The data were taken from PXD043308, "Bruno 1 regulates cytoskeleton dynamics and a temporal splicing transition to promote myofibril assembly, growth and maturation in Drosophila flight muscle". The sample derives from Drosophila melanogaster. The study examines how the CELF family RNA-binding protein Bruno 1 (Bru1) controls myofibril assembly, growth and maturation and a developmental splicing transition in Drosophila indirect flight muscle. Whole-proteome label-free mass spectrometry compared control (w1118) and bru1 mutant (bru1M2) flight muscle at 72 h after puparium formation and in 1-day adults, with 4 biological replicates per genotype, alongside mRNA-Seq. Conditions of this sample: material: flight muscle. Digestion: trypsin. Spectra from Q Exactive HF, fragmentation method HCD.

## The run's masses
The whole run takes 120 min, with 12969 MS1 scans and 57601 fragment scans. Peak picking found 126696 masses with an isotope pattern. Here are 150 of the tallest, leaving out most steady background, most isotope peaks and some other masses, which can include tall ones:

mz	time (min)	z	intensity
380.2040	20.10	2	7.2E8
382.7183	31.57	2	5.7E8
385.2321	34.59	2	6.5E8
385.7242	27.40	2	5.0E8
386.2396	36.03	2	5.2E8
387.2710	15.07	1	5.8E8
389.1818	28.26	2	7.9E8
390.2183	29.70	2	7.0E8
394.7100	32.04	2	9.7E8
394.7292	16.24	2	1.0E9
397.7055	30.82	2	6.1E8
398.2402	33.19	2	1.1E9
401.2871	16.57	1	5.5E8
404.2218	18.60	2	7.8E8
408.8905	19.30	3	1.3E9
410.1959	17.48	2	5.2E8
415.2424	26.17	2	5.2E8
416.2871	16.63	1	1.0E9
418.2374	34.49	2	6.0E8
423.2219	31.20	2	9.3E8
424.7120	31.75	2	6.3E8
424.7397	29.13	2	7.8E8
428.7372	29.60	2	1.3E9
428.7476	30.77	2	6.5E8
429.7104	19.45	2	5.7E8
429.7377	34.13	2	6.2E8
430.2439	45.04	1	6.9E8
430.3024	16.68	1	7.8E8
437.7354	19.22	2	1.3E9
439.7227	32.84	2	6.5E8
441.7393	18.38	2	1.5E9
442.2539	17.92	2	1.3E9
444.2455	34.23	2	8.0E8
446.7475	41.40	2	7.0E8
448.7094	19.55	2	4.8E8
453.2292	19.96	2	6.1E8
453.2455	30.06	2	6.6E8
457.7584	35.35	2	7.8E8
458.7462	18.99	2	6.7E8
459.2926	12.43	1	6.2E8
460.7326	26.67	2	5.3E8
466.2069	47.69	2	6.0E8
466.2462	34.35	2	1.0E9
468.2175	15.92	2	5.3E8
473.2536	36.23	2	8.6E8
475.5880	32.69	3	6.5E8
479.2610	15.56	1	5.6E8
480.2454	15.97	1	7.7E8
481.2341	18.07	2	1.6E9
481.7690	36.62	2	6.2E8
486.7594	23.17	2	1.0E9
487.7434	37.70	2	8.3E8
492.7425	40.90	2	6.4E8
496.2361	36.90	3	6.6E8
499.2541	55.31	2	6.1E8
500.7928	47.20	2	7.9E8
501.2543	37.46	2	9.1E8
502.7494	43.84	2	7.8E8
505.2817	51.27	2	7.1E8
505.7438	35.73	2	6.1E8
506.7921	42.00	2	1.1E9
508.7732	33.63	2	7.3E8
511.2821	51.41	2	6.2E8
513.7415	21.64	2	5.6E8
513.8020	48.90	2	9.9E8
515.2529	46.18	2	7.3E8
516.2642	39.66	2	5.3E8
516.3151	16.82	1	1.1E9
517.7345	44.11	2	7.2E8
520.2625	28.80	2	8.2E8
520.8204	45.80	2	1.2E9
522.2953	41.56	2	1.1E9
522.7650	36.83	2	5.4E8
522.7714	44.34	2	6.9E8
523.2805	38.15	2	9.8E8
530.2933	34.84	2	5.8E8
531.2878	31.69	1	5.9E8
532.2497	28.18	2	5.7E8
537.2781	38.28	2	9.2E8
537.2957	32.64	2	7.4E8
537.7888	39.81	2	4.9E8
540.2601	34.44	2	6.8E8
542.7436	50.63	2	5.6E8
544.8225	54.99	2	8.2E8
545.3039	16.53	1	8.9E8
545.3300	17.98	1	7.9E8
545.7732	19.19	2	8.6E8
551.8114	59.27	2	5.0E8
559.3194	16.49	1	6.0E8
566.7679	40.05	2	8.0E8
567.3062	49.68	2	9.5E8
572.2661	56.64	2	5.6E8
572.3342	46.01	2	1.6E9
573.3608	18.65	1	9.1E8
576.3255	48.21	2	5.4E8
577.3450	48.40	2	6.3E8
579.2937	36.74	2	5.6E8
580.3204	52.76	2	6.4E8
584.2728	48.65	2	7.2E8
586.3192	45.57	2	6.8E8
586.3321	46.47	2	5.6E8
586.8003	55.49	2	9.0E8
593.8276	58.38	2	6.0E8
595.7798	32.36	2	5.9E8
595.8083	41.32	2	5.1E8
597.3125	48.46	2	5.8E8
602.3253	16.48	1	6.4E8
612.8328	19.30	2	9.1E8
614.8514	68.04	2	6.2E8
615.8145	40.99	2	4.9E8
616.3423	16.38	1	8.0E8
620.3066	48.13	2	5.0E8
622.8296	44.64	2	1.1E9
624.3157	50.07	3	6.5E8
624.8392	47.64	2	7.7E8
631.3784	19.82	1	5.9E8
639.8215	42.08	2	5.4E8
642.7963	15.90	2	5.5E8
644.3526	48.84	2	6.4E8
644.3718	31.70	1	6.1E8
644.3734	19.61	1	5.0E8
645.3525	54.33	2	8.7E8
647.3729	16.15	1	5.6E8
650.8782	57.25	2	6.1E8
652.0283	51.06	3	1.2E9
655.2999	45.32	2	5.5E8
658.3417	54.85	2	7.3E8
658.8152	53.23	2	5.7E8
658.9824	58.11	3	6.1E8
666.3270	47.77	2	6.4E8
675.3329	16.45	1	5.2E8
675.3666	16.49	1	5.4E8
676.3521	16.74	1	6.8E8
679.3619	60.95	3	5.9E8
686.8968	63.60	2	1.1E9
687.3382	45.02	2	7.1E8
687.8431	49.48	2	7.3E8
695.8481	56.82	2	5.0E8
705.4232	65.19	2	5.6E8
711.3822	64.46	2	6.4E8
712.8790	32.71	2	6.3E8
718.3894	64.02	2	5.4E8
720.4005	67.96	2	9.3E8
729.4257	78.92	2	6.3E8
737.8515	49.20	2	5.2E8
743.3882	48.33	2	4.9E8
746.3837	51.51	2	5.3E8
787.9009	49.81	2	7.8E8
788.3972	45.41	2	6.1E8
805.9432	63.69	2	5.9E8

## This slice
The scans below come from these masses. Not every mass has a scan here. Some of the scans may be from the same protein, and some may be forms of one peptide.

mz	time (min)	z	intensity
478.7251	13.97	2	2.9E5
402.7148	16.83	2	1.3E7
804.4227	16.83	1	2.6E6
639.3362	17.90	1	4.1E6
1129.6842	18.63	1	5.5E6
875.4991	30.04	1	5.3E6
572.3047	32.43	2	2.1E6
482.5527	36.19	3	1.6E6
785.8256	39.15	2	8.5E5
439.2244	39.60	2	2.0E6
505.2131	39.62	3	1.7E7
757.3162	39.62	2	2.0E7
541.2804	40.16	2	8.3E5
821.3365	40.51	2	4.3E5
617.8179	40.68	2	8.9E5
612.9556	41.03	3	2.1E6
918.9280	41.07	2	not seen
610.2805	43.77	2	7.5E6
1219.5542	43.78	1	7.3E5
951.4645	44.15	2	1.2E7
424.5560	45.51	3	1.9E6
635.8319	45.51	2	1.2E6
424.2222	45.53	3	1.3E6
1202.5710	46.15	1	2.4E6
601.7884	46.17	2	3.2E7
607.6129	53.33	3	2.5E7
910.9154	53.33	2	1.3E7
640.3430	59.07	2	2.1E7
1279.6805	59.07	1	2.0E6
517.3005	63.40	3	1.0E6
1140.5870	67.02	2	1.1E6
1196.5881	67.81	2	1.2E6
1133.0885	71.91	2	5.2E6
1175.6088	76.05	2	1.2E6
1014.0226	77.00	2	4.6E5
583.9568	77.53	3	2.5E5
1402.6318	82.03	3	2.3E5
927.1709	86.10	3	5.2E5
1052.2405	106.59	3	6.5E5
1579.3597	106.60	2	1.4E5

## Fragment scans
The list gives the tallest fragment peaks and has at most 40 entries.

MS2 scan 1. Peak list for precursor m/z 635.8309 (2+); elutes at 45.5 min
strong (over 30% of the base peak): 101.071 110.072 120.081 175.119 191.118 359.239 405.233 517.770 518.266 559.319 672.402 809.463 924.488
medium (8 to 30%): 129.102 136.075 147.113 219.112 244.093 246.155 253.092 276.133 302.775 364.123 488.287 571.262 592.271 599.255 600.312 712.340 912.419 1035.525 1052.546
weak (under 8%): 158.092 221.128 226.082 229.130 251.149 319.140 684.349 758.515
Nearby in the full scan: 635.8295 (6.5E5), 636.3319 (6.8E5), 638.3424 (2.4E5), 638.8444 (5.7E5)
Peak assignments: {"y5": 559.319, "y6": 672.402, "y7": 809.463, "a2": 191.118, "y8": 924.488, "imm. F": 120.081, "imm. Q": 101.071, "y1": 175.119, "imm. H": 110.072, "y9-NH3(2+)": 518.266, "y9-H2O(2+)": 517.770, "y7(2+)": 405.233, "y3": 359.239, "y9": 1052.546, "y4": 488.287, "y10(2+)": 600.312, "b2": 219.112, "b6": 712.340, "b5": 599.255, "a5": 571.262, "int(FQ)": 276.133, "int(QD)": 244.093, "y2": 246.155, "b8": 912.419, "y9-NH3": 1035.525, "int(DH)": 253.092, "y1-NH3": 158.092, "a6": 684.349, "y2-NH3": 229.130, "int(HL)": 251.149}
Best candidate: AFQDHLAEIAR
Certainty: firm, 99%

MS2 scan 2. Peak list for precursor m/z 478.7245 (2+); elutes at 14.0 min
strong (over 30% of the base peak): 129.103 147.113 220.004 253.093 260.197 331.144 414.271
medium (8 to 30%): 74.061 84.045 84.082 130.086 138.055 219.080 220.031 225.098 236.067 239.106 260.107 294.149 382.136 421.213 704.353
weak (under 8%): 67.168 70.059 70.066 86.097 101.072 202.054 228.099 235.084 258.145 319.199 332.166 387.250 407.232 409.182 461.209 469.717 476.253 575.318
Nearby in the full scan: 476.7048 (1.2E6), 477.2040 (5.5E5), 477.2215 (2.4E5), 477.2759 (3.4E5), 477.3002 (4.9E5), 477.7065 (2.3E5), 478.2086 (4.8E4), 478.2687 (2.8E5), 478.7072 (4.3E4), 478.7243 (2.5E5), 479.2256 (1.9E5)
Peak assignments: {"b2": 253.093, "y1-H2O": 129.103, "y1": 147.113, "imm. K-NH3": 84.082, "b3": 382.136, "y1-NH3": 130.086, "y6": 704.353, "a2": 225.098, "imm. E-H2O": 84.045, "y7(2+)": 421.213, "y2-NH3": 258.145, "y5": 575.318, "imm. Q": 101.072, "b2-H2O": 235.084, "p-H2O(2+)": 469.717, "y4": 476.253}
Best candidate: DHEVNSQK
Certainty: firm, 99%

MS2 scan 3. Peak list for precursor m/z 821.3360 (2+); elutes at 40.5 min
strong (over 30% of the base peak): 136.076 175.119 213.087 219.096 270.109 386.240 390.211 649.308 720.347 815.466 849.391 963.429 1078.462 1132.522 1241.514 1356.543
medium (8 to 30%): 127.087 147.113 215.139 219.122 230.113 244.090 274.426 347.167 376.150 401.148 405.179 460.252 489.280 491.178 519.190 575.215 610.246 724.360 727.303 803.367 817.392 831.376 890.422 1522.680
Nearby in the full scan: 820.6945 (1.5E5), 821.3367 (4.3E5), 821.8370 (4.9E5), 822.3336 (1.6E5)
Peak assignments: {"y9": 1078.462, "y6": 720.347, "y8": 963.429, "y1": 175.119, "y3": 390.211, "y7": 849.391, "y10": 1241.514, "y5": 649.308, "int(GPD)": 270.109, "int(PD)": 213.087, "imm. Y": 136.076, "y11": 1356.543, "y12(2+)": 727.303, "y4": 489.280, "int(PDYD)": 491.178, "b4": 401.148, "int(NE)": 244.090, "int(PDY)": 376.150, "y7-H2O": 831.376}
Best candidate: MGPDYDNEAC[Carbamidomethyl]VSQR
Certainty: firm, 99%

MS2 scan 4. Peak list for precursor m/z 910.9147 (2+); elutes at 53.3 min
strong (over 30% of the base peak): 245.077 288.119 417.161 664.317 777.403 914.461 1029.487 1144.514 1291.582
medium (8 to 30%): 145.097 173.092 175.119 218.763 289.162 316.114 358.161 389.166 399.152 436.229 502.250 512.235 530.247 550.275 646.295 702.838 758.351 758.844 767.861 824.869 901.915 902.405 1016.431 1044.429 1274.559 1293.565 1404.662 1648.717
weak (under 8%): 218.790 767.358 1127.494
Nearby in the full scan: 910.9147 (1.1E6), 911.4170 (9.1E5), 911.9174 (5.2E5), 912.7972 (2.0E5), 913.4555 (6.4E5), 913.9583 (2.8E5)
Peak assignments: {"y10": 1291.582, "y7": 914.461, "b4": 417.161, "y9": 1144.514, "y5": 664.317, "b3": 288.119, "y6": 777.403, "y8": 1029.487, "int(DE)": 245.077, "b2": 173.092, "y11": 1404.662, "y10(2+)": 646.295, "a2": 145.097, "a4": 389.166, "b4-H2O": 399.152, "y1": 175.119, "y4": 550.275, "y10-NH3": 1274.559, "p-NH3(2+)": 902.405, "a5": 502.250, "y11(2+)": 702.838, "b5": 530.247, "int(DEI)": 358.161, "y2": 289.162, "y13(2+)": 824.869, "y12-NH3(2+)": 758.844, "b9": 1044.429, "p-H2O(2+)": 901.915, "y12(2+) isotope": 767.861, "y3": 436.229, "y12-H2O(2+)": 758.351, "int(ADE)": 316.114, "a9": 1016.431, "b5-H2O": 512.235, "y9-NH3": 1127.494, "y12(2+)": 767.358}
Best candidate: TADEIFDDHLNNFNR
Certainty: firm, 99%

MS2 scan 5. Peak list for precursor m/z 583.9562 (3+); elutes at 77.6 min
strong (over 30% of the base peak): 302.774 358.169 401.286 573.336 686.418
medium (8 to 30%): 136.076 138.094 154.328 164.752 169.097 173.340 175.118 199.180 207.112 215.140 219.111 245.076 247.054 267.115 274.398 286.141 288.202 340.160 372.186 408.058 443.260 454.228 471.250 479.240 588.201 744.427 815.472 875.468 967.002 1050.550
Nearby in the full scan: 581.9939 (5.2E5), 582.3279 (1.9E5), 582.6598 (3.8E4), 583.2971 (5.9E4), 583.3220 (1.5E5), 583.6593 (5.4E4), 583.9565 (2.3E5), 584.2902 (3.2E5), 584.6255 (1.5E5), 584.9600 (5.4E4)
Peak assignments: {"y5": 573.336, "y6": 686.418, "y3": 401.286, "b2": 245.076, "y1": 175.118, "y2": 288.202, "int(IGD)": 286.141}
Best candidate: EDVDELSFEIGDLIR
Certainty: firm, 99%

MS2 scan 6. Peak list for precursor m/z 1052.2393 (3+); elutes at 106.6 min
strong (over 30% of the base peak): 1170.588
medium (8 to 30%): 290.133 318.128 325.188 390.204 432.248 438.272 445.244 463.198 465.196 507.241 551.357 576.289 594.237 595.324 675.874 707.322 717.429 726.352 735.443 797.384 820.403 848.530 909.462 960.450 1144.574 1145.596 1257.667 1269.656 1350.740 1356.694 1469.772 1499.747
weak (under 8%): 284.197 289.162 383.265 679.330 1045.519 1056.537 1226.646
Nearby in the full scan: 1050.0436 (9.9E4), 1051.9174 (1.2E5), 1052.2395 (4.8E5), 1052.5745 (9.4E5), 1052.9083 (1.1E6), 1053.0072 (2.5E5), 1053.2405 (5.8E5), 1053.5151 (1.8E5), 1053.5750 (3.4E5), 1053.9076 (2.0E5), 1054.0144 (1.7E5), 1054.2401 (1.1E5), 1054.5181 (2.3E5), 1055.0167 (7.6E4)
Peak assignments: {"y10": 1170.588, "b2": 318.128, "y12": 1356.694, "b5": 707.322, "a2": 290.133, "b4": 594.237, "y13": 1469.772, "b6": 820.403, "y11": 1269.656, "int(PGAVI)": 438.272, "int(PGAVII)": 551.357, "y7": 797.384, "int(PIYAM)": 576.289, "y8": 960.450, "int(FEI)": 390.204, "y4": 432.248, "int(PGAV)": 325.188, "int(WFE)": 463.198, "b3": 465.196, "int(PIYA)": 445.244, "y6": 726.352, "b11": 1257.667, "b9": 1045.519, "int(AVI)": 284.197, "a5": 679.330}
Best candidate: MWFEILPGAVIITTLLSVPIYAMYGLDK
Certainty: firm, 99%
Probable co-eluting peptide: AVNASYSDAGLFGFVVSADSK [z=2] - y5 507.241, y10 1056.537, y12 1226.646, y15 1499.747

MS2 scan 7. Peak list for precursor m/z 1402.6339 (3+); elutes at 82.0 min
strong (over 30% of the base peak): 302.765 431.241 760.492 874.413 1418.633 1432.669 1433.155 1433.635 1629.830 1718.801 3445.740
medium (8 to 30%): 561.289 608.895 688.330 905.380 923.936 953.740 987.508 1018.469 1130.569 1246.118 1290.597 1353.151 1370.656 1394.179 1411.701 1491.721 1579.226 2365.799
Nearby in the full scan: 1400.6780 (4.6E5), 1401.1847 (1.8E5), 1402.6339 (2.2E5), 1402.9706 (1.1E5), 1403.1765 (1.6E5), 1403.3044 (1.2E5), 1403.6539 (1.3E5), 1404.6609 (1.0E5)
Peak assignments: {"y26(2+)": 1432.669, "y13": 1418.633, "y7": 874.413, "y16": 1718.801, "y11": 1290.597, "y17(2+)": 923.936, "y6": 688.330, "y8": 987.508}
Best candidate: TLMDSVC[Carbamidomethyl]EIYEPQWSGYDALQAQTGASESLWADFAHK as its M+1 isotope
Certainty: speculative, 30%
Runners-up: TLMDSVC[Carbamidomethyl]EIYEPQ[Deamidated]WSGYDALQAQTGASESLWADFAHK, speculative, 20%; TLMDSVC[Carbamidomethyl]EIYEPQWSGYDALQ[Deamidated]AQTGASESLWADFAHK, speculative, 5%
The extra dalton could be deamidation or an isotope peak.

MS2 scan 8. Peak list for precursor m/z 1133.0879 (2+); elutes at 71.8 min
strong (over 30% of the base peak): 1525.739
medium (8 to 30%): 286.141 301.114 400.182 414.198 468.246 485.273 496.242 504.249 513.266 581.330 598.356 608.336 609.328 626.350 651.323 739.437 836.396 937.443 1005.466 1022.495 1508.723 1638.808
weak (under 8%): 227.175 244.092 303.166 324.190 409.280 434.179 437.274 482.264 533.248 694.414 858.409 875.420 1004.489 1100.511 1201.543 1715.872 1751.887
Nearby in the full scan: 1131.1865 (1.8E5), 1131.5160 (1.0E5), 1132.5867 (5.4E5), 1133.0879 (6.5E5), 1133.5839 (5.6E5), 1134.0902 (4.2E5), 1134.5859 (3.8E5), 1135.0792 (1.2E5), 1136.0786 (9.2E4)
Peak assignments: {"y13": 1525.739, "b6": 626.350, "b5": 513.266, "y4": 504.249, "b4": 414.198, "int(GDQV)": 400.182, "y7": 836.396, "y14": 1638.808, "y8": 937.443, "b3": 286.141, "y13-NH3": 1508.723, "b5-NH3": 496.242, "b6-H2O": 608.336, "b7": 739.437, "a5": 485.273, "a6": 598.356, "y5": 651.323, "b6-NH3": 609.328, "int(GDQ)": 301.114, "y15": 1751.887, "int(DQ)": 244.092, "y9": 1100.511, "int(LI)": 227.175, "y10": 1201.543}
Best candidate: LGDQVLIPLNTYTGQFPEMK as its M+1 isotope
Certainty: firm, 99%

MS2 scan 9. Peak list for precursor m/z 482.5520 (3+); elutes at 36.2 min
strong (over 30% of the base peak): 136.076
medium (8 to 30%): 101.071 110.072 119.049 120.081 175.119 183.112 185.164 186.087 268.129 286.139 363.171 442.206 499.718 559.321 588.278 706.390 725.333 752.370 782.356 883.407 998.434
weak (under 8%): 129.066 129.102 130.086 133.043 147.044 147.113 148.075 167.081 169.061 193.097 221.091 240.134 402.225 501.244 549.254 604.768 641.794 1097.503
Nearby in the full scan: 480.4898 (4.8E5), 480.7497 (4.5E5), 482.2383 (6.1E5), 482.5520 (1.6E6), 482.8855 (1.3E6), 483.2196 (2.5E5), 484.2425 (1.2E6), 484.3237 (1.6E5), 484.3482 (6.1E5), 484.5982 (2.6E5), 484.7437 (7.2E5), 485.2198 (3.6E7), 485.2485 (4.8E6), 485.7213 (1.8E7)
Peak assignments: {"imm. Y": 136.076, "y4": 588.278, "int(GQ)": 186.087, "y8": 998.434, "imm. H": 110.072, "y6": 782.356, "y7": 883.407, "imm. Q": 101.071, "y5(2+)": 363.171, "y5": 725.333, "y1": 175.119, "y8(2+)": 499.718, "y7(2+)": 442.206, "y9": 1097.503, "b2": 221.091, "a2": 193.097, "y10-NH3(2+)": 604.768, "y3": 501.244, "y9(2+)": 549.254, "y11(2+)": 641.794}
Best candidate: YGQVDTGHSYYR
Certainty: firm, 99%

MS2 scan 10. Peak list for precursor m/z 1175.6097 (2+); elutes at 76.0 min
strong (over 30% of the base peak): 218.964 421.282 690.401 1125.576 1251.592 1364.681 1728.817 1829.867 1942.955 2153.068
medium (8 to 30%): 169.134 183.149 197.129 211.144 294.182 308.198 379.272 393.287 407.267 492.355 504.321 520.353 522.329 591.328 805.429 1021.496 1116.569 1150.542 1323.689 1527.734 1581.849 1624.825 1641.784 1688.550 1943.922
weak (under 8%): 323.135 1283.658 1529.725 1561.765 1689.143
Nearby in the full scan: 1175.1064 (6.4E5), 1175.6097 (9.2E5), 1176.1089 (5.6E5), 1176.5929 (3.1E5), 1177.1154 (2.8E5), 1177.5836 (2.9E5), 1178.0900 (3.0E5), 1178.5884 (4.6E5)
Peak assignments: {"y20(2+)": 1125.576, "y16": 1829.867, "y19": 2153.068, "y15": 1728.817, "y11": 1251.592, "int(PPIL)": 421.282, "y12": 1364.681, "y6": 690.401, "y17": 1942.955, "a2": 169.134, "b2": 197.129, "y9": 1021.496, "int(PPI)": 308.198, "y13": 1527.734, "y14": 1641.784, "b4": 407.267, "b3": 294.182, "y10": 1150.542, "y5": 591.328, "b5": 520.353, "int(PPILT)": 522.329, "int(PI)": 211.144, "y7": 805.429, "int(PI-CO)": 183.149, "y20-H2O(2+)": 1116.569, "a5": 492.355, "a4": 379.272}
Best candidate: VPPILTSNYLTESEDVATLMR as its M+1 isotope
Certainty: firm, 99%

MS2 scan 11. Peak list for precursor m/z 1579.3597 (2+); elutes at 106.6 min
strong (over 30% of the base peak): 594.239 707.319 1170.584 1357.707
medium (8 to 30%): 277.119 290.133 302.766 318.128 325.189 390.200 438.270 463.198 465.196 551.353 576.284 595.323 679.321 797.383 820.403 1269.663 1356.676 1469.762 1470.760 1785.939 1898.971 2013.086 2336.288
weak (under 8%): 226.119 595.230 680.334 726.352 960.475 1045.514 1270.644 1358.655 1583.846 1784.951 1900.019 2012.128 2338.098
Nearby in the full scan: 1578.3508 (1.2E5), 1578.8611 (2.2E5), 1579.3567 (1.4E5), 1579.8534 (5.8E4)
Peak assignments: {"y10": 1170.584, "b4": 594.239, "b5": 707.319, "y12": 1356.676, "int(PGAVI)": 438.270, "b2": 318.128, "y13 isotope": 1470.760, "int(PGAVII)": 551.353, "int(FEI)": 390.200, "y7": 797.383, "b3": 465.196, "y13": 1469.762, "int(WFE)": 463.198, "int(PGAV)": 325.189, "y11": 1269.663, "b6": 820.403, "y16 isotope": 1785.939, "a2": 290.133, "int(FE)": 277.119, "a5": 679.321, "int(WFEI)": 576.284, "y6": 726.352, "y16": 1784.951, "int(PGA)": 226.119, "b9": 1045.514}
Best candidate: MWFEILPGAVIITTLLSVPIYAMYGLDK as its M+3 isotope
Certainty: good, 90%

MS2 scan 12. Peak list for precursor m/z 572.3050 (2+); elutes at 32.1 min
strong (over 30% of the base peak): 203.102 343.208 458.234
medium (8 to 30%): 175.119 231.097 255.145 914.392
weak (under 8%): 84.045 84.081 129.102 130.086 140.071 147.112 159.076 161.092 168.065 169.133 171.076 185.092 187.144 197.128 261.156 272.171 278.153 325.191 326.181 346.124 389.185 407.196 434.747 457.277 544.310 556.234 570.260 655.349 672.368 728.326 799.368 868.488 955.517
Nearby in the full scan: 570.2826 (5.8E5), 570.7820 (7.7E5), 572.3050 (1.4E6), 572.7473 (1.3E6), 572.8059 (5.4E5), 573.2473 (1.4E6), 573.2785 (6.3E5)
Peak assignments: {"y8": 868.488, "y8(2+)": 434.747, "y1-H2O": 129.102, "y6": 672.368, "b2-H2O": 171.076, "y1": 147.112, "y4": 457.277, "y5": 544.310, "a2": 161.092, "imm. Q-NH3": 84.045, "y1-NH3": 130.086, "y2": 261.156, "imm. K-NH3": 84.081, "y9": 955.517}
Best candidate: TSSPVQSPVNK
Certainty: good, 90%
Probable co-eluting peptide: TEDAGTYEMK [z=2] - b2 231.097, y2 278.153, b3 346.124, y3 407.196, y4 570.260, y6 728.326, y7 799.368, y8 914.392

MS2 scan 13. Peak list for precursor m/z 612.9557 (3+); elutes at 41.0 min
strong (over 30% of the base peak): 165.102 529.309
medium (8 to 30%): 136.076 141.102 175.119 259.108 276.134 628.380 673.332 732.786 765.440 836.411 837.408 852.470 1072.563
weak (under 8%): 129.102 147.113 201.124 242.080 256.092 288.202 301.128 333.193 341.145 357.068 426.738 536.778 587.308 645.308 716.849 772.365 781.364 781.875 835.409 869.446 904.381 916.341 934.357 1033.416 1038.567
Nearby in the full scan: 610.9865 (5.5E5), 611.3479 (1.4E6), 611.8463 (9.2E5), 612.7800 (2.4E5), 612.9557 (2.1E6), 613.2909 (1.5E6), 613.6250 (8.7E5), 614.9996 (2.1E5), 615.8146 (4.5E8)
Peak assignments: {"y5": 529.309, "y8": 852.470, "b2": 276.134, "y6": 628.380, "b2-NH3": 259.108, "y7": 765.440, "imm. Y": 136.076, "y1": 175.119, "y10": 1072.563, "y15(2+)": 781.364, "y14(2+)": 716.849, "y11(2+)": 587.308, "y15-H2O(2+)": 772.365, "y10(2+)": 536.778, "int(TV)": 201.124, "y8(2+)": 426.738}
Best candidate: FQEGSDTGYSHVPGTVR
Certainty: firm, 99%

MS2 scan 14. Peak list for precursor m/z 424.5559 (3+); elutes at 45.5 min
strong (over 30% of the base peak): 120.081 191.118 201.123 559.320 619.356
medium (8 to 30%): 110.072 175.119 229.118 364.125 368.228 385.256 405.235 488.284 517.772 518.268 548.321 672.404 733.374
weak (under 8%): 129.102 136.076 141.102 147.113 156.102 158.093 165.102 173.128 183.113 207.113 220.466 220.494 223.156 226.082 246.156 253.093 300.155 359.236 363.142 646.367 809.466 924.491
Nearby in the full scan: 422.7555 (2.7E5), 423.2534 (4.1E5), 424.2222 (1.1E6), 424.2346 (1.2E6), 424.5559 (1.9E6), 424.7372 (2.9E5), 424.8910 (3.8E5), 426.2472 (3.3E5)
Peak assignments: {"imm. F": 120.081, "y5": 559.320, "a2": 191.118, "y6": 672.404, "y1": 175.119, "imm. H": 110.072, "y9-NH3(2+)": 518.268, "y4": 488.284, "y7(2+)": 405.235, "y9-H2O(2+)": 517.772, "y7": 809.466, "int(DH)": 253.093, "y2": 246.156, "y8": 924.491, "y1-NH3": 158.093}
Best candidate: AFQDHLAEIAR as its M+1 isotope
Certainty: firm, 99%

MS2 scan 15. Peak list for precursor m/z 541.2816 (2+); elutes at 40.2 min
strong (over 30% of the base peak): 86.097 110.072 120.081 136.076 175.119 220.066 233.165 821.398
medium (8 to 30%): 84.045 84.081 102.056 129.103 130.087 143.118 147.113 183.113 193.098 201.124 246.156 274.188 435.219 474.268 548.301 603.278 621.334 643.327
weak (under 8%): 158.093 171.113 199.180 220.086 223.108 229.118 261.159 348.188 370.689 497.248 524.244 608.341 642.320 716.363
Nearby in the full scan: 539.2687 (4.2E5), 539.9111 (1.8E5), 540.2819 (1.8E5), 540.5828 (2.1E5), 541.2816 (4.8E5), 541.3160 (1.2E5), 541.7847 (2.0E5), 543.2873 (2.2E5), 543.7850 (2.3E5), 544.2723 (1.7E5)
Peak assignments: {"imm. L/I": 86.097, "imm. F": 120.081, "a2": 233.165, "b8": 821.398, "imm. K-NH3": 84.081, "y1": 147.113, "int(IS)": 201.124, "y1-H2O": 129.103, "y6": 548.301, "y5": 435.219, "int(IS-H2O)": 183.113, "y1-NH3": 130.087, "b7-H2O": 716.363, "b2": 261.159, "y4": 348.188, "int(ID)": 229.118}
Best candidate: FIDSAISSGGK
Certainty: firm, 99%

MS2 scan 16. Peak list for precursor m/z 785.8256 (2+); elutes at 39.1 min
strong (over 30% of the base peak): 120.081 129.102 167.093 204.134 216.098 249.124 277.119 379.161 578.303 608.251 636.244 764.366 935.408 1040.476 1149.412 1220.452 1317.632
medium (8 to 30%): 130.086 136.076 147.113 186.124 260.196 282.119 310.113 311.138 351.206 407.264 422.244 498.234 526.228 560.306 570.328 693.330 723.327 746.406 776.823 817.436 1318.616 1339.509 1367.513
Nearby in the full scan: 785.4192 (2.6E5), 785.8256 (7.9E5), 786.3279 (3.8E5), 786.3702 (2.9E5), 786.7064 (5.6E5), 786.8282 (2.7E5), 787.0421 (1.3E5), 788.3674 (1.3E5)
Peak assignments: {"imm. F": 120.081, "y2": 204.134, "y9": 935.408, "b4": 636.244, "y1-H2O": 129.102, "a4": 608.251, "b10": 1220.452, "b9": 1149.412, "y4": 422.244, "imm. Y": 136.076, "y3": 351.206, "y1": 147.113, "y2-H2O": 186.124, "y7": 723.327, "y1-NH3": 130.086, "b11": 1367.513, "p-H2O(2+)": 776.823}
Best candidate: YYDH[Carbamidomethyl]PDGEDAFGK
Certainty: tentative, 50%
Runners-up: [Carbamidomethyl]-YYDHPDGEDAFGK, speculative, 20%
Positional isomers that this scan does not fully resolve.

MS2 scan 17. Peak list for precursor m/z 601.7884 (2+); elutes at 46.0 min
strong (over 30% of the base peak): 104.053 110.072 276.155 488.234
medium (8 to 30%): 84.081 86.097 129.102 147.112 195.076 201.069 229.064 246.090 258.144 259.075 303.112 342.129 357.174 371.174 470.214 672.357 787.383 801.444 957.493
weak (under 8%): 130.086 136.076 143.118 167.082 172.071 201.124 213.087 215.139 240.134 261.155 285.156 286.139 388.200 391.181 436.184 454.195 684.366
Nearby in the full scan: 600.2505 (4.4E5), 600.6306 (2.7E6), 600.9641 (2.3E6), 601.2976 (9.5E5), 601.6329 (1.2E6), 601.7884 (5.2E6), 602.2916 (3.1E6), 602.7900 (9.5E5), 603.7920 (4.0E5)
Peak assignments: {"y4": 488.234, "imm. M": 104.053, "y2": 276.155, "b3": 303.112, "imm. L/I": 86.097, "y7": 787.383, "y2-H2O": 258.144, "y1-H2O": 129.102, "b2": 246.090, "imm. K-NH3": 84.081, "y6": 672.357, "int(PDE)": 342.129, "y9": 957.493, "y1": 147.112, "b2-NH3": 229.064, "int(GLDA)": 357.174, "int(NG)": 172.071, "y1-NH3": 130.086, "int(PD)": 213.087, "y3": 391.181, "int(GLD)": 286.139, "int(NGL)": 285.156}
Best candidate: MNGLDAIPDEK
Certainty: firm, 99%

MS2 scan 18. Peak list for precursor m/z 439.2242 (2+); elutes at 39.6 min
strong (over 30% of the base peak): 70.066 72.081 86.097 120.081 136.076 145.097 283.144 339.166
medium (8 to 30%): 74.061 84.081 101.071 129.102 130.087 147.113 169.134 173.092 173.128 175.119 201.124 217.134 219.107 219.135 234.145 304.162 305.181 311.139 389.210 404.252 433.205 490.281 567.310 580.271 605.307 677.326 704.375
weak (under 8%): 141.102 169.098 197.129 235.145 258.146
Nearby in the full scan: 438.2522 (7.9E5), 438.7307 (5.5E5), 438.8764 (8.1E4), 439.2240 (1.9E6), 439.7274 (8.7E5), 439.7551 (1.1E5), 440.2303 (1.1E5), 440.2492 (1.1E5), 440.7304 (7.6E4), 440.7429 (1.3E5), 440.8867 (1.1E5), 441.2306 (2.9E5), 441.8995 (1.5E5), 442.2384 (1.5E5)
Peak assignments: {"imm. Y": 136.076, "imm. V": 72.081, "a2": 283.144, "imm. F": 120.081, "y3": 305.181, "y1": 147.113, "imm. K-NH3": 84.081, "y1-H2O": 129.102, "y5": 567.310, "y2": 234.145, "y1-NH3": 130.087, "b2": 311.139, "y4": 404.252, "int(VAS)": 258.146}
Best candidate: YFYVASK
Certainty: good, 90%

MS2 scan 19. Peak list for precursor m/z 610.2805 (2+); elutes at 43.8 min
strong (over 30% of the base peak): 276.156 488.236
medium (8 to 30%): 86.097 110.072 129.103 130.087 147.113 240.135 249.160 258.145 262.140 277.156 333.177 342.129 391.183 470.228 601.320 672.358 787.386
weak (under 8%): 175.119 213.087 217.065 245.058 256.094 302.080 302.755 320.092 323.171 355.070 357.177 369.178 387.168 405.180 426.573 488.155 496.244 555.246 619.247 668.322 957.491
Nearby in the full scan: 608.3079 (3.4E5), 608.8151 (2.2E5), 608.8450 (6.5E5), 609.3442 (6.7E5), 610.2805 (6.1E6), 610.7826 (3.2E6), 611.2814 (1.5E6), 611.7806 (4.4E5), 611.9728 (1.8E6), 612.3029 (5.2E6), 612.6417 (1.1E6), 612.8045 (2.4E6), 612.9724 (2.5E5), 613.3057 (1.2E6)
Compared with scan 17, the neutral mass is about 16.98 Da heavier. The peaks in common include scan 17's y1, y2, y3, y4, y6, y7 and y9. Shifted by that mass: scan 17's b3 to 320.092.
Peak assignments: {"y4": 488.236, "y2": 276.156, "y2-H2O": 258.145, "imm. L/I": 86.097, "y1-H2O": 129.103, "y7": 787.386, "y1": 147.113, "int(PDE)": 342.129, "y1-NH3": 130.087, "y3": 391.183, "y6": 672.358, "y4-H2O": 470.228, "y5": 601.320, "b7-CH4SO": 668.322, "y9": 957.491, "b6-CH4SO": 555.246, "b4-CH4SO": 369.178, "b6": 619.247, "b2-H2O": 245.058, "int(PD)": 213.087, "b3": 320.092, "b3-H2O": 302.080, "b3-CH4SO": 256.094, "int(GLDA)": 357.177}
Best candidate: M[Oxidation]N[Deamidated]GLDAIPDEK
Certainty: firm, 99%

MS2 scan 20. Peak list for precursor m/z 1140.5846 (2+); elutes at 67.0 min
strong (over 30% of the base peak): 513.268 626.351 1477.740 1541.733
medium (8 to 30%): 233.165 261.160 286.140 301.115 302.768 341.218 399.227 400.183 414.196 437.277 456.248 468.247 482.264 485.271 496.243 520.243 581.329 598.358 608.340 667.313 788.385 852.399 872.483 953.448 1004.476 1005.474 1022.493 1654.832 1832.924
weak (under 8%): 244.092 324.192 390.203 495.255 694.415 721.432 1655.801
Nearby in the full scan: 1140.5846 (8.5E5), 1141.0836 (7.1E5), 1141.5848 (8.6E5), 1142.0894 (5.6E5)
Peak assignments: {"y13": 1541.733, "y13-CH4SO": 1477.740, "b6": 626.351, "b5": 513.268, "y4": 520.243, "b4": 414.196, "b3": 286.140, "a5": 485.271, "int(GDQV)": 400.183, "b5-NH3": 496.243, "b6-H2O": 608.340, "int(GDQ)": 301.115, "a6": 598.358, "y4-CH4SO": 456.248, "y5": 667.313, "y7": 852.399, "y8": 953.448, "int(QVL)": 341.218, "int(DQ)": 244.092, "b7-H2O": 721.432, "b5-H2O": 495.255}
Best candidate: LGDQVLIPLNTYTGQFPEM[Oxidation]K
Certainty: good, 90%

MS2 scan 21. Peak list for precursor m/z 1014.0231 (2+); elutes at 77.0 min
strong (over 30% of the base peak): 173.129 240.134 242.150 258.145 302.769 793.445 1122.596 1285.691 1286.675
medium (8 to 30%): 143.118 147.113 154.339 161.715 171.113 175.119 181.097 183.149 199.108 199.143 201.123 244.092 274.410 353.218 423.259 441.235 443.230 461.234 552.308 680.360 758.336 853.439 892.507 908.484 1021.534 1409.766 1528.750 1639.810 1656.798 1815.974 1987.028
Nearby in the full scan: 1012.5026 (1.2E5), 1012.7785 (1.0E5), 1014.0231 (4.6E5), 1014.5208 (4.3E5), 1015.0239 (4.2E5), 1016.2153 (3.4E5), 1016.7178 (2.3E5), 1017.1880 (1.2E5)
Peak assignments: {"int(LS-CO)": 173.129, "y10": 1285.691, "b3-H2O": 240.134, "y9": 1122.596, "b3": 258.145, "y6": 793.445, "int(IQ)": 242.150, "y1": 147.113, "b2": 171.113, "int(LS)": 201.123, "y12": 1528.750, "b4-H2O": 353.218, "int(QD)": 244.092, "y5": 680.360, "y4": 552.308, "y7": 892.507, "y3": 423.259, "y13-NH3": 1639.810, "y13": 1656.798, "a2": 143.118}
Best candidate: GLSIQDQYTEVLQEYLK
Certainty: firm, 99%

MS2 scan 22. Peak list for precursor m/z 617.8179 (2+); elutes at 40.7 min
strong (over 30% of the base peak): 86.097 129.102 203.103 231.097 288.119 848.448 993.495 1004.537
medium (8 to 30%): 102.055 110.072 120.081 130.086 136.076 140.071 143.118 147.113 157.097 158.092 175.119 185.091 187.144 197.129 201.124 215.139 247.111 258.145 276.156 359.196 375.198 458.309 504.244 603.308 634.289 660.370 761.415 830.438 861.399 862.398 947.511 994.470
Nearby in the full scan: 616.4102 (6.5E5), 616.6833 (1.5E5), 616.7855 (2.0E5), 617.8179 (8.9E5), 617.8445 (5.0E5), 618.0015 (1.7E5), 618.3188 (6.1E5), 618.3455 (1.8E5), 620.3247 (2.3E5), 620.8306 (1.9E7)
Peak assignments: {"y8": 848.448, "int(GV-CO)": 129.102, "y10": 1004.537, "b3": 288.119, "b2": 231.097, "a2": 203.103, "imm. L/I": 86.097, "y1": 175.119, "y4": 458.309, "y7": 761.415, "imm. E": 102.055, "y8-H2O": 830.438, "y6": 660.370, "y9": 947.511, "int(GV)": 157.097, "y1-NH3": 158.092}
Best candidate: TEGVSTSDIVAR
Certainty: firm, 99%

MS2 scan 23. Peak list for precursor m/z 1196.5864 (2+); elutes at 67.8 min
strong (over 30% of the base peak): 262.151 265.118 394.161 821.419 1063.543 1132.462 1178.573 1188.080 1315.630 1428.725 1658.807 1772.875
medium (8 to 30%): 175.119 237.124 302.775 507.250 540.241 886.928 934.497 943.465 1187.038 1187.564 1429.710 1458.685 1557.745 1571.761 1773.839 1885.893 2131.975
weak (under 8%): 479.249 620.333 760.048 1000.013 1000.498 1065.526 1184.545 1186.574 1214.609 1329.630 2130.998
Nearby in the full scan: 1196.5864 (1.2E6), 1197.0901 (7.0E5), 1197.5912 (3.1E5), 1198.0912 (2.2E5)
Peak assignments: {"y7": 821.419, "y2": 262.151, "y11": 1315.630, "b3": 394.161, "y10": 1178.573, "y12": 1428.725, "p-NH3(2+)": 1188.080, "y14": 1658.807, "y15": 1772.875, "y9": 1063.543, "b2": 265.118, "b4": 507.250, "a2": 237.124, "y8": 934.497, "b13": 1571.761, "y4": 540.241, "b12": 1458.685, "y13": 1557.745, "p-H2O(2+)": 1187.564, "y1": 175.119, "y15(2+)": 886.928, "y16(2+)": 943.465, "b11": 1329.630, "y17(2+)": 1000.013, "b10": 1214.609, "a4": 479.249, "b5": 620.333, "b18": 2130.998}
Best candidate: TYEILNTELHDELPALYDSR
Certainty: firm, 99%

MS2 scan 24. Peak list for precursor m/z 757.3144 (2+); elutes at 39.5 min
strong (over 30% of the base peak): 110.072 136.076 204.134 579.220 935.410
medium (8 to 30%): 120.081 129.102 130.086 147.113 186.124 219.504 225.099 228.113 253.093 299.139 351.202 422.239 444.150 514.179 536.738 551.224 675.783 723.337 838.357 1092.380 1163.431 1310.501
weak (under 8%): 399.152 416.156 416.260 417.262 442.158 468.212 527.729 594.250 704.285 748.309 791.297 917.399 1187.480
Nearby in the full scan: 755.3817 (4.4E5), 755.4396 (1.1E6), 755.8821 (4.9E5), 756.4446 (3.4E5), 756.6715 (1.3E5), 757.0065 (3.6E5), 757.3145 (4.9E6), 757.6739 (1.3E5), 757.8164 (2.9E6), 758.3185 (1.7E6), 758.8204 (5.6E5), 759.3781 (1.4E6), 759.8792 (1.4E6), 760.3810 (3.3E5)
Peak assignments: {"y9": 935.410, "imm. H": 110.072, "y2": 204.134, "b4": 579.220, "imm. Y": 136.076, "a4": 551.224, "y1-H2O": 129.102, "imm. F": 120.081, "y4": 422.239, "y3": 351.202, "int(DH)": 253.093, "a2": 299.139, "b10": 1163.431, "y7": 723.337, "int(DH-CO)": 225.099, "y1-NH3": 130.086, "y1": 147.113, "y10(2+)": 536.738, "b9": 1092.380, "y2-H2O": 186.124, "b11": 1310.501, "y8": 838.357, "int(PDGED)": 514.179, "y12(2+)": 675.783, "int(YDH)": 416.156, "b3": 442.158, "int(PDGE)": 399.152, "y10-H2O(2+)": 527.729, "y11(2+)": 594.250, "y9-H2O": 917.399, "b6": 791.297, "y9(2+)": 468.212, "p-H2O(2+)": 748.309}
Best candidate: YYDHPDGEDAFGK
Certainty: firm, 99%

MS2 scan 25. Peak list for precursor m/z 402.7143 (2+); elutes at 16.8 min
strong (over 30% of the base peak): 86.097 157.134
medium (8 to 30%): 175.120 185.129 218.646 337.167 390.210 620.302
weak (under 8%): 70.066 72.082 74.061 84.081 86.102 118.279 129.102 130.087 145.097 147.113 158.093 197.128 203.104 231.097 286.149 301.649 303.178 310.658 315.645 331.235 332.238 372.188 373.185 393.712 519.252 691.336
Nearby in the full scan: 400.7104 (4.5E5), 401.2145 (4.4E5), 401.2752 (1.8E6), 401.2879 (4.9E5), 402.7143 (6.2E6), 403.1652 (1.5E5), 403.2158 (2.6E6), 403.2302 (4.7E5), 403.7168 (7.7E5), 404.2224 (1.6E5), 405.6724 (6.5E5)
Peak assignments: {"imm. L/I": 86.097, "a2": 157.134, "b2": 185.129, "y1": 175.120, "y3": 390.210, "y5": 620.302, "y6-H2O(2+)": 337.167, "y4": 519.252, "int(TE-CO)": 203.104, "imm. T": 74.061, "y5-H2O(2+)": 301.649, "y6": 691.336, "int(TE)": 231.097, "y2": 303.178, "p-H2O(2+)": 393.712, "y3-NH3": 373.185, "y2-NH3": 286.149, "y5(2+)": 310.658, "y1-NH3": 158.093}
Best candidate: LATESQR
Certainty: firm, 99%

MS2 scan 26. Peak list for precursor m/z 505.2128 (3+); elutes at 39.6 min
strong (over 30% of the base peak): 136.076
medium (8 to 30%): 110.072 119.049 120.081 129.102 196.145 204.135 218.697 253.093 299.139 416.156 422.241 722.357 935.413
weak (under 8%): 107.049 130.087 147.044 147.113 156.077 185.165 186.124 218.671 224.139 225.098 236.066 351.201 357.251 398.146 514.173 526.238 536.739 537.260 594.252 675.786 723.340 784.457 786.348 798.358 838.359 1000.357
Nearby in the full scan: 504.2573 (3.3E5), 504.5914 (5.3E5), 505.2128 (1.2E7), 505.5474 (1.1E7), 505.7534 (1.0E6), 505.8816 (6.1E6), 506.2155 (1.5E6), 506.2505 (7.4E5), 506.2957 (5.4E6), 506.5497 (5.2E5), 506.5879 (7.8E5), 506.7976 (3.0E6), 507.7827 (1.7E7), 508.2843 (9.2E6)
Same neutral mass as scan 24, at another charge and at about the same time. The peaks in common include that scan's y3, y4, y7, y8, y9, y10(2+), y11(2+) and y12(2+).
Peak assignments: {"imm. Y": 136.076, "y9": 935.413, "imm. H": 110.072, "int(DH)": 253.093, "y2": 204.135, "y1-H2O": 129.102, "int(YDH)": 416.156, "imm. F": 120.081, "a2": 299.139, "y4": 422.241, "y3": 351.201, "y1": 147.113, "int(DH-CO)": 225.098, "y1-NH3": 130.087, "y8": 838.359, "y7": 723.340, "y2-H2O": 186.124, "y5": 537.260, "y10(2+)": 536.739, "y12(2+)": 675.786, "y11(2+)": 594.252}
Best candidate: YYDHPDGEDAFGK
Certainty: firm, 99%

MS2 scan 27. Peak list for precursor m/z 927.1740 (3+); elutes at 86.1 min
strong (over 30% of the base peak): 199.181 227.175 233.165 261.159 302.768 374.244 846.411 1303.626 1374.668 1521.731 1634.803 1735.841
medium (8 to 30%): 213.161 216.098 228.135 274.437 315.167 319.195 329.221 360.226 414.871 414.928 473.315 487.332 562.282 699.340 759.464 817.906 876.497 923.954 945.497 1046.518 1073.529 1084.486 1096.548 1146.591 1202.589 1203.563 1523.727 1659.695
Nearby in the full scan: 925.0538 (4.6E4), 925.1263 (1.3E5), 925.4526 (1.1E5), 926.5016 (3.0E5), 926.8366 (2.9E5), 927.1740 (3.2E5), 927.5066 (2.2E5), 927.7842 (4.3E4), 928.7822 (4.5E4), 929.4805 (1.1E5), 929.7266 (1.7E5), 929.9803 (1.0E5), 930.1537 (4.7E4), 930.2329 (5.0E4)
Peak assignments: {"b3": 374.244, "b2": 227.175, "a2": 199.181, "y13": 1521.731, "int(LF)": 261.159, "y12": 1374.668, "y7": 846.411, "int(LF-CO)": 233.165, "y11": 1303.626, "y14": 1634.803, "y15": 1735.841, "y10": 1202.589, "y6": 699.340, "y8": 945.497, "y5": 562.282, "int(TN)": 216.098, "y3": 319.195, "y9": 1073.529, "y16-NH3(2+)": 923.954, "int(FLV)": 360.226, "y19(2+)": 1096.548, "y14(2+)": 817.906, "int(LFLV)": 473.315, "int(NL)": 228.135, "b4": 487.332, "int(VTN)": 315.167, "int(LV)": 213.161}
Best candidate: ILFLVTNLQTLFATEQVFHNETAK as its M+2 isotope
Certainty: good, 95%

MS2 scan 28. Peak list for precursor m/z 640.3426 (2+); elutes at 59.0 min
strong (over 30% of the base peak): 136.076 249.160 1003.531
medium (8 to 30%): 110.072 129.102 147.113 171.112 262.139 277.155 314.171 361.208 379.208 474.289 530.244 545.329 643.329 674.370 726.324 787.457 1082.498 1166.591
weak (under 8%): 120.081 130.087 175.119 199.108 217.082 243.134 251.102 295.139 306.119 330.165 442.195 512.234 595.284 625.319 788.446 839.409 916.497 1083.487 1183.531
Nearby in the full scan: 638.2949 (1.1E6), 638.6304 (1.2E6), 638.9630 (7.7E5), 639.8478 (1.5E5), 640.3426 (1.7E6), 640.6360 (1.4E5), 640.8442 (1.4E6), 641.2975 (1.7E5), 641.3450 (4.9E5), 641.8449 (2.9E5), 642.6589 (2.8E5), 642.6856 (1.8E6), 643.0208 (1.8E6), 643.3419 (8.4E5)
Peak assignments: {"imm. Y": 136.076, "a2": 249.160, "y9": 1003.531, "b2": 277.155, "y3": 361.208, "y7": 787.457, "y6": 674.370, "y2": 262.139, "y10": 1166.591, "y5": 545.329, "y1": 147.113, "y4": 474.289, "int(LEA)": 314.171, "y1-H2O": 129.102, "int(SE)": 217.082, "y8": 916.497, "int(SEL)": 330.165, "y1-NH3": 130.087, "int(YS)": 251.102, "int(EL)": 243.134}
Best candidate: IYSELEAIVDK
Certainty: firm, 99%

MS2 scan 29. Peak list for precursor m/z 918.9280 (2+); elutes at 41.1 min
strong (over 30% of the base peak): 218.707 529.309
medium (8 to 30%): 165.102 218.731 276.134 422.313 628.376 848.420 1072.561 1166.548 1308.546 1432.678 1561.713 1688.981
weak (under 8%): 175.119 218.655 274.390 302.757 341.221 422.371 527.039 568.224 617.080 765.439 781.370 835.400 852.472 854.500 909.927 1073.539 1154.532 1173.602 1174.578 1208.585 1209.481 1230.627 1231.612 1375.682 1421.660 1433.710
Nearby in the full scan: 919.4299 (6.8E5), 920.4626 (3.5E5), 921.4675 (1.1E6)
Same neutral mass as scan 13, at another charge and at about the same time. Shared peaks include scan 13's b2, y1, y5, y6, y7, y8, y10 and y15(2+).
Peak assignments: {"y5": 529.309, "b2": 276.134, "y15": 1561.713, "y14": 1432.678, "y6": 628.376, "y10": 1072.561, "b12": 1308.546, "y8": 852.472, "y1": 175.119, "y11": 1173.602, "b11": 1209.481, "y7": 765.439, "y13": 1375.682, "p-H2O(2+)": 909.927, "y15(2+)": 781.370}
Best candidate: FQEGSDTGYSHVPGTVR
Certainty: firm, 99%

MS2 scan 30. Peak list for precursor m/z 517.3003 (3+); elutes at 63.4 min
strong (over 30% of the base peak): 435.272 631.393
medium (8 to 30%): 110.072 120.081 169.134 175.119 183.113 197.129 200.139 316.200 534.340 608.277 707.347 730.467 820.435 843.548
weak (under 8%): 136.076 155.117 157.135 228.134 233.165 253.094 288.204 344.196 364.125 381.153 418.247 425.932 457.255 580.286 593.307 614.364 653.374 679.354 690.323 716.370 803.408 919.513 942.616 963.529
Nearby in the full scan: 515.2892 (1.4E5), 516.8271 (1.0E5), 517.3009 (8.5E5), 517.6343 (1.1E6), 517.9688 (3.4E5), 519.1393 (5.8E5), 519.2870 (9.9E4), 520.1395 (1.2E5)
Peak assignments: {"y5": 631.393, "y3": 435.272, "a2": 200.139, "b6": 707.347, "y4": 534.340, "y5(2+)": 316.200, "b7": 820.435, "int(VP-CO)": 169.134, "y7": 843.548, "y1": 175.119, "b5": 608.277, "int(VP)": 197.129, "imm. H": 110.072, "y6": 730.467, "imm. F": 120.081, "y8": 942.616, "y2": 288.204, "b6-NH3": 690.323, "int(PVF)": 344.196, "y3-NH3": 418.247, "a6": 679.354, "b7-NH3": 803.408, "y5-NH3": 614.364, "a5": 580.286, "int(DH)": 253.094, "int(QDH)": 381.153, "y11-NH3(2+)": 653.374, "b2": 228.134}
Best candidate: NLQDHVLVPVFLR
Certainty: firm, 99%

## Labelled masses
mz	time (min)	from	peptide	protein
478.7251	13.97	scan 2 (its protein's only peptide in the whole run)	DHEVNSQK	Phospholipid-transporting ATPase (Q9VK06) (rests on one peptide)
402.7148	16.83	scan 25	LATESQR	Amph
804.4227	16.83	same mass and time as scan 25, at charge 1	LATESQR	Amph
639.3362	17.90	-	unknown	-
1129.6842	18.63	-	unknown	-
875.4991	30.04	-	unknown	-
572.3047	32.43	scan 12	TSSPVQSPVNK	Amph
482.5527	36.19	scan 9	YGQVDTGHSYYR	MKP-like
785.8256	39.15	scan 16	YYDH[Carbamidomethyl]PDGEDAFGK (only a guess)	ND-B14.7, if the peptide is right
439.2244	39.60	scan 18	YFYVASK	MKP-like
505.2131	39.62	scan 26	YYDHPDGEDAFGK	ND-B14.7
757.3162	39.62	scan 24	YYDHPDGEDAFGK	ND-B14.7
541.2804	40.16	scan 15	FIDSAISSGGK	MKP-like
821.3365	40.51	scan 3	MGPDYDNEAC[Carbamidomethyl]VSQR	FI24119p1 (T1W1X8)
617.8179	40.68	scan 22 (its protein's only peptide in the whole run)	TEGVSTSDIVAR	Pcyt1 (rests on one peptide)
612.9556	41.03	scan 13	FQEGSDTGYSHVPGTVR	FI24119p1 (T1W1X8)
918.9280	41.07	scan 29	FQEGSDTGYSHVPGTVR	FI24119p1 (T1W1X8)
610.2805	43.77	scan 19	M[Oxidation]N[Deamidated]GLDAIPDEK	NADH dehydrogenase [ubiquinone] 1 alpha subcomplex subunit 1 (Q8SXW2)
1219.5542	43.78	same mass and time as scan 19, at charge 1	M[Oxidation]N[Deamidated]GLDAIPDEK	NADH dehydrogenase [ubiquinone] 1 alpha subcomplex subunit 1 (Q8SXW2)
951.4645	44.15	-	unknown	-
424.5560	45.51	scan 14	AFQDHLAEIAR as its M+1 isotope	FI24119p1 (T1W1X8)
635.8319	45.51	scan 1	AFQDHLAEIAR	FI24119p1 (T1W1X8)
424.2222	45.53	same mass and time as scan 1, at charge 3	AFQDHLAEIAR	FI24119p1 (T1W1X8)
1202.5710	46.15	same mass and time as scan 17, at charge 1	MNGLDAIPDEK	NADH dehydrogenase [ubiquinone] 1 alpha subcomplex subunit 1 (Q8SXW2)
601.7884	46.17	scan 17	MNGLDAIPDEK	NADH dehydrogenase [ubiquinone] 1 alpha subcomplex subunit 1 (Q8SXW2)
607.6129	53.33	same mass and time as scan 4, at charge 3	TADEIFDDHLNNFNR	Amph
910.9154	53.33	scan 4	TADEIFDDHLNNFNR	Amph
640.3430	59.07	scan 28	IYSELEAIVDK	Amph
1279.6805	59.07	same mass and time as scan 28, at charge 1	IYSELEAIVDK	Amph
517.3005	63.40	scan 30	NLQDHVLVPVFLR	FI24119p1 (T1W1X8)
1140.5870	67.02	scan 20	LGDQVLIPLNTYTGQFPEM[Oxidation]K	Amph
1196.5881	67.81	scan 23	TYEILNTELHDELPALYDSR	Amph
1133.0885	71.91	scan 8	LGDQVLIPLNTYTGQFPEMK as its M+1 isotope	Amph
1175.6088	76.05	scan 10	VPPILTSNYLTESEDVATLMR as its M+1 isotope	FI24119p1 (T1W1X8)
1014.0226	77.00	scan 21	GLSIQDQYTEVLQEYLK	FI24119p1 (T1W1X8)
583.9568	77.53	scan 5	EDVDELSFEIGDLIR	Amph
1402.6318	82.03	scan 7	TLMDSVC[Carbamidomethyl]EIYEPQWSGYDALQAQTGASESLWADFAHK as its M+1 isotope (only a guess)	Amph, if the peptide is right
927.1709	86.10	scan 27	ILFLVTNLQTLFATEQVFHNETAK as its M+2 isotope	Amph
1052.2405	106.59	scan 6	MWFEILPGAVIITTLLSVPIYAMYGLDK	NADH dehydrogenase [ubiquinone] 1 alpha subcomplex subunit 1 (Q8SXW2)
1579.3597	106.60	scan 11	MWFEILPGAVIITTLLSVPIYAMYGLDK as its M+3 isotope	NADH dehydrogenase [ubiquinone] 1 alpha subcomplex subunit 1 (Q8SXW2)

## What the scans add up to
- Scans 1, 3, 10, 13, 14, 21, 29 and 30: 6 peptides of FI24119p1 (CG9509-RA, T1W1X8). These scans cover residues 257-273, 374-386, 461-477, 506-526, 539-549 and 587-600 of its 665 residues.
- Scans 4, 5, 8, 12, 20, 23, 25, 27 and 28: 8 peptides of Amphiphysin (Amph, Q7KLE5). These scans cover residues 34-48, 113-132, 181-242, 257-267 and 552-566 of its 602 residues. Scan 7 may belong here too.
- Scans 6, 11, 17 and 19: 2 peptides of NADH dehydrogenase [ubiquinone] 1 alpha subcomplex subunit 1 (Q8SXW2). These scans cover residues 1-28 and 61-71 of its 73 residues.
- Scans 9, 15 and 18: 3 peptides of Dual specificity protein phosphatase (MKP-like, X2JEB8). These scans cover residues 109-120 and 152-169 of its 235 residues.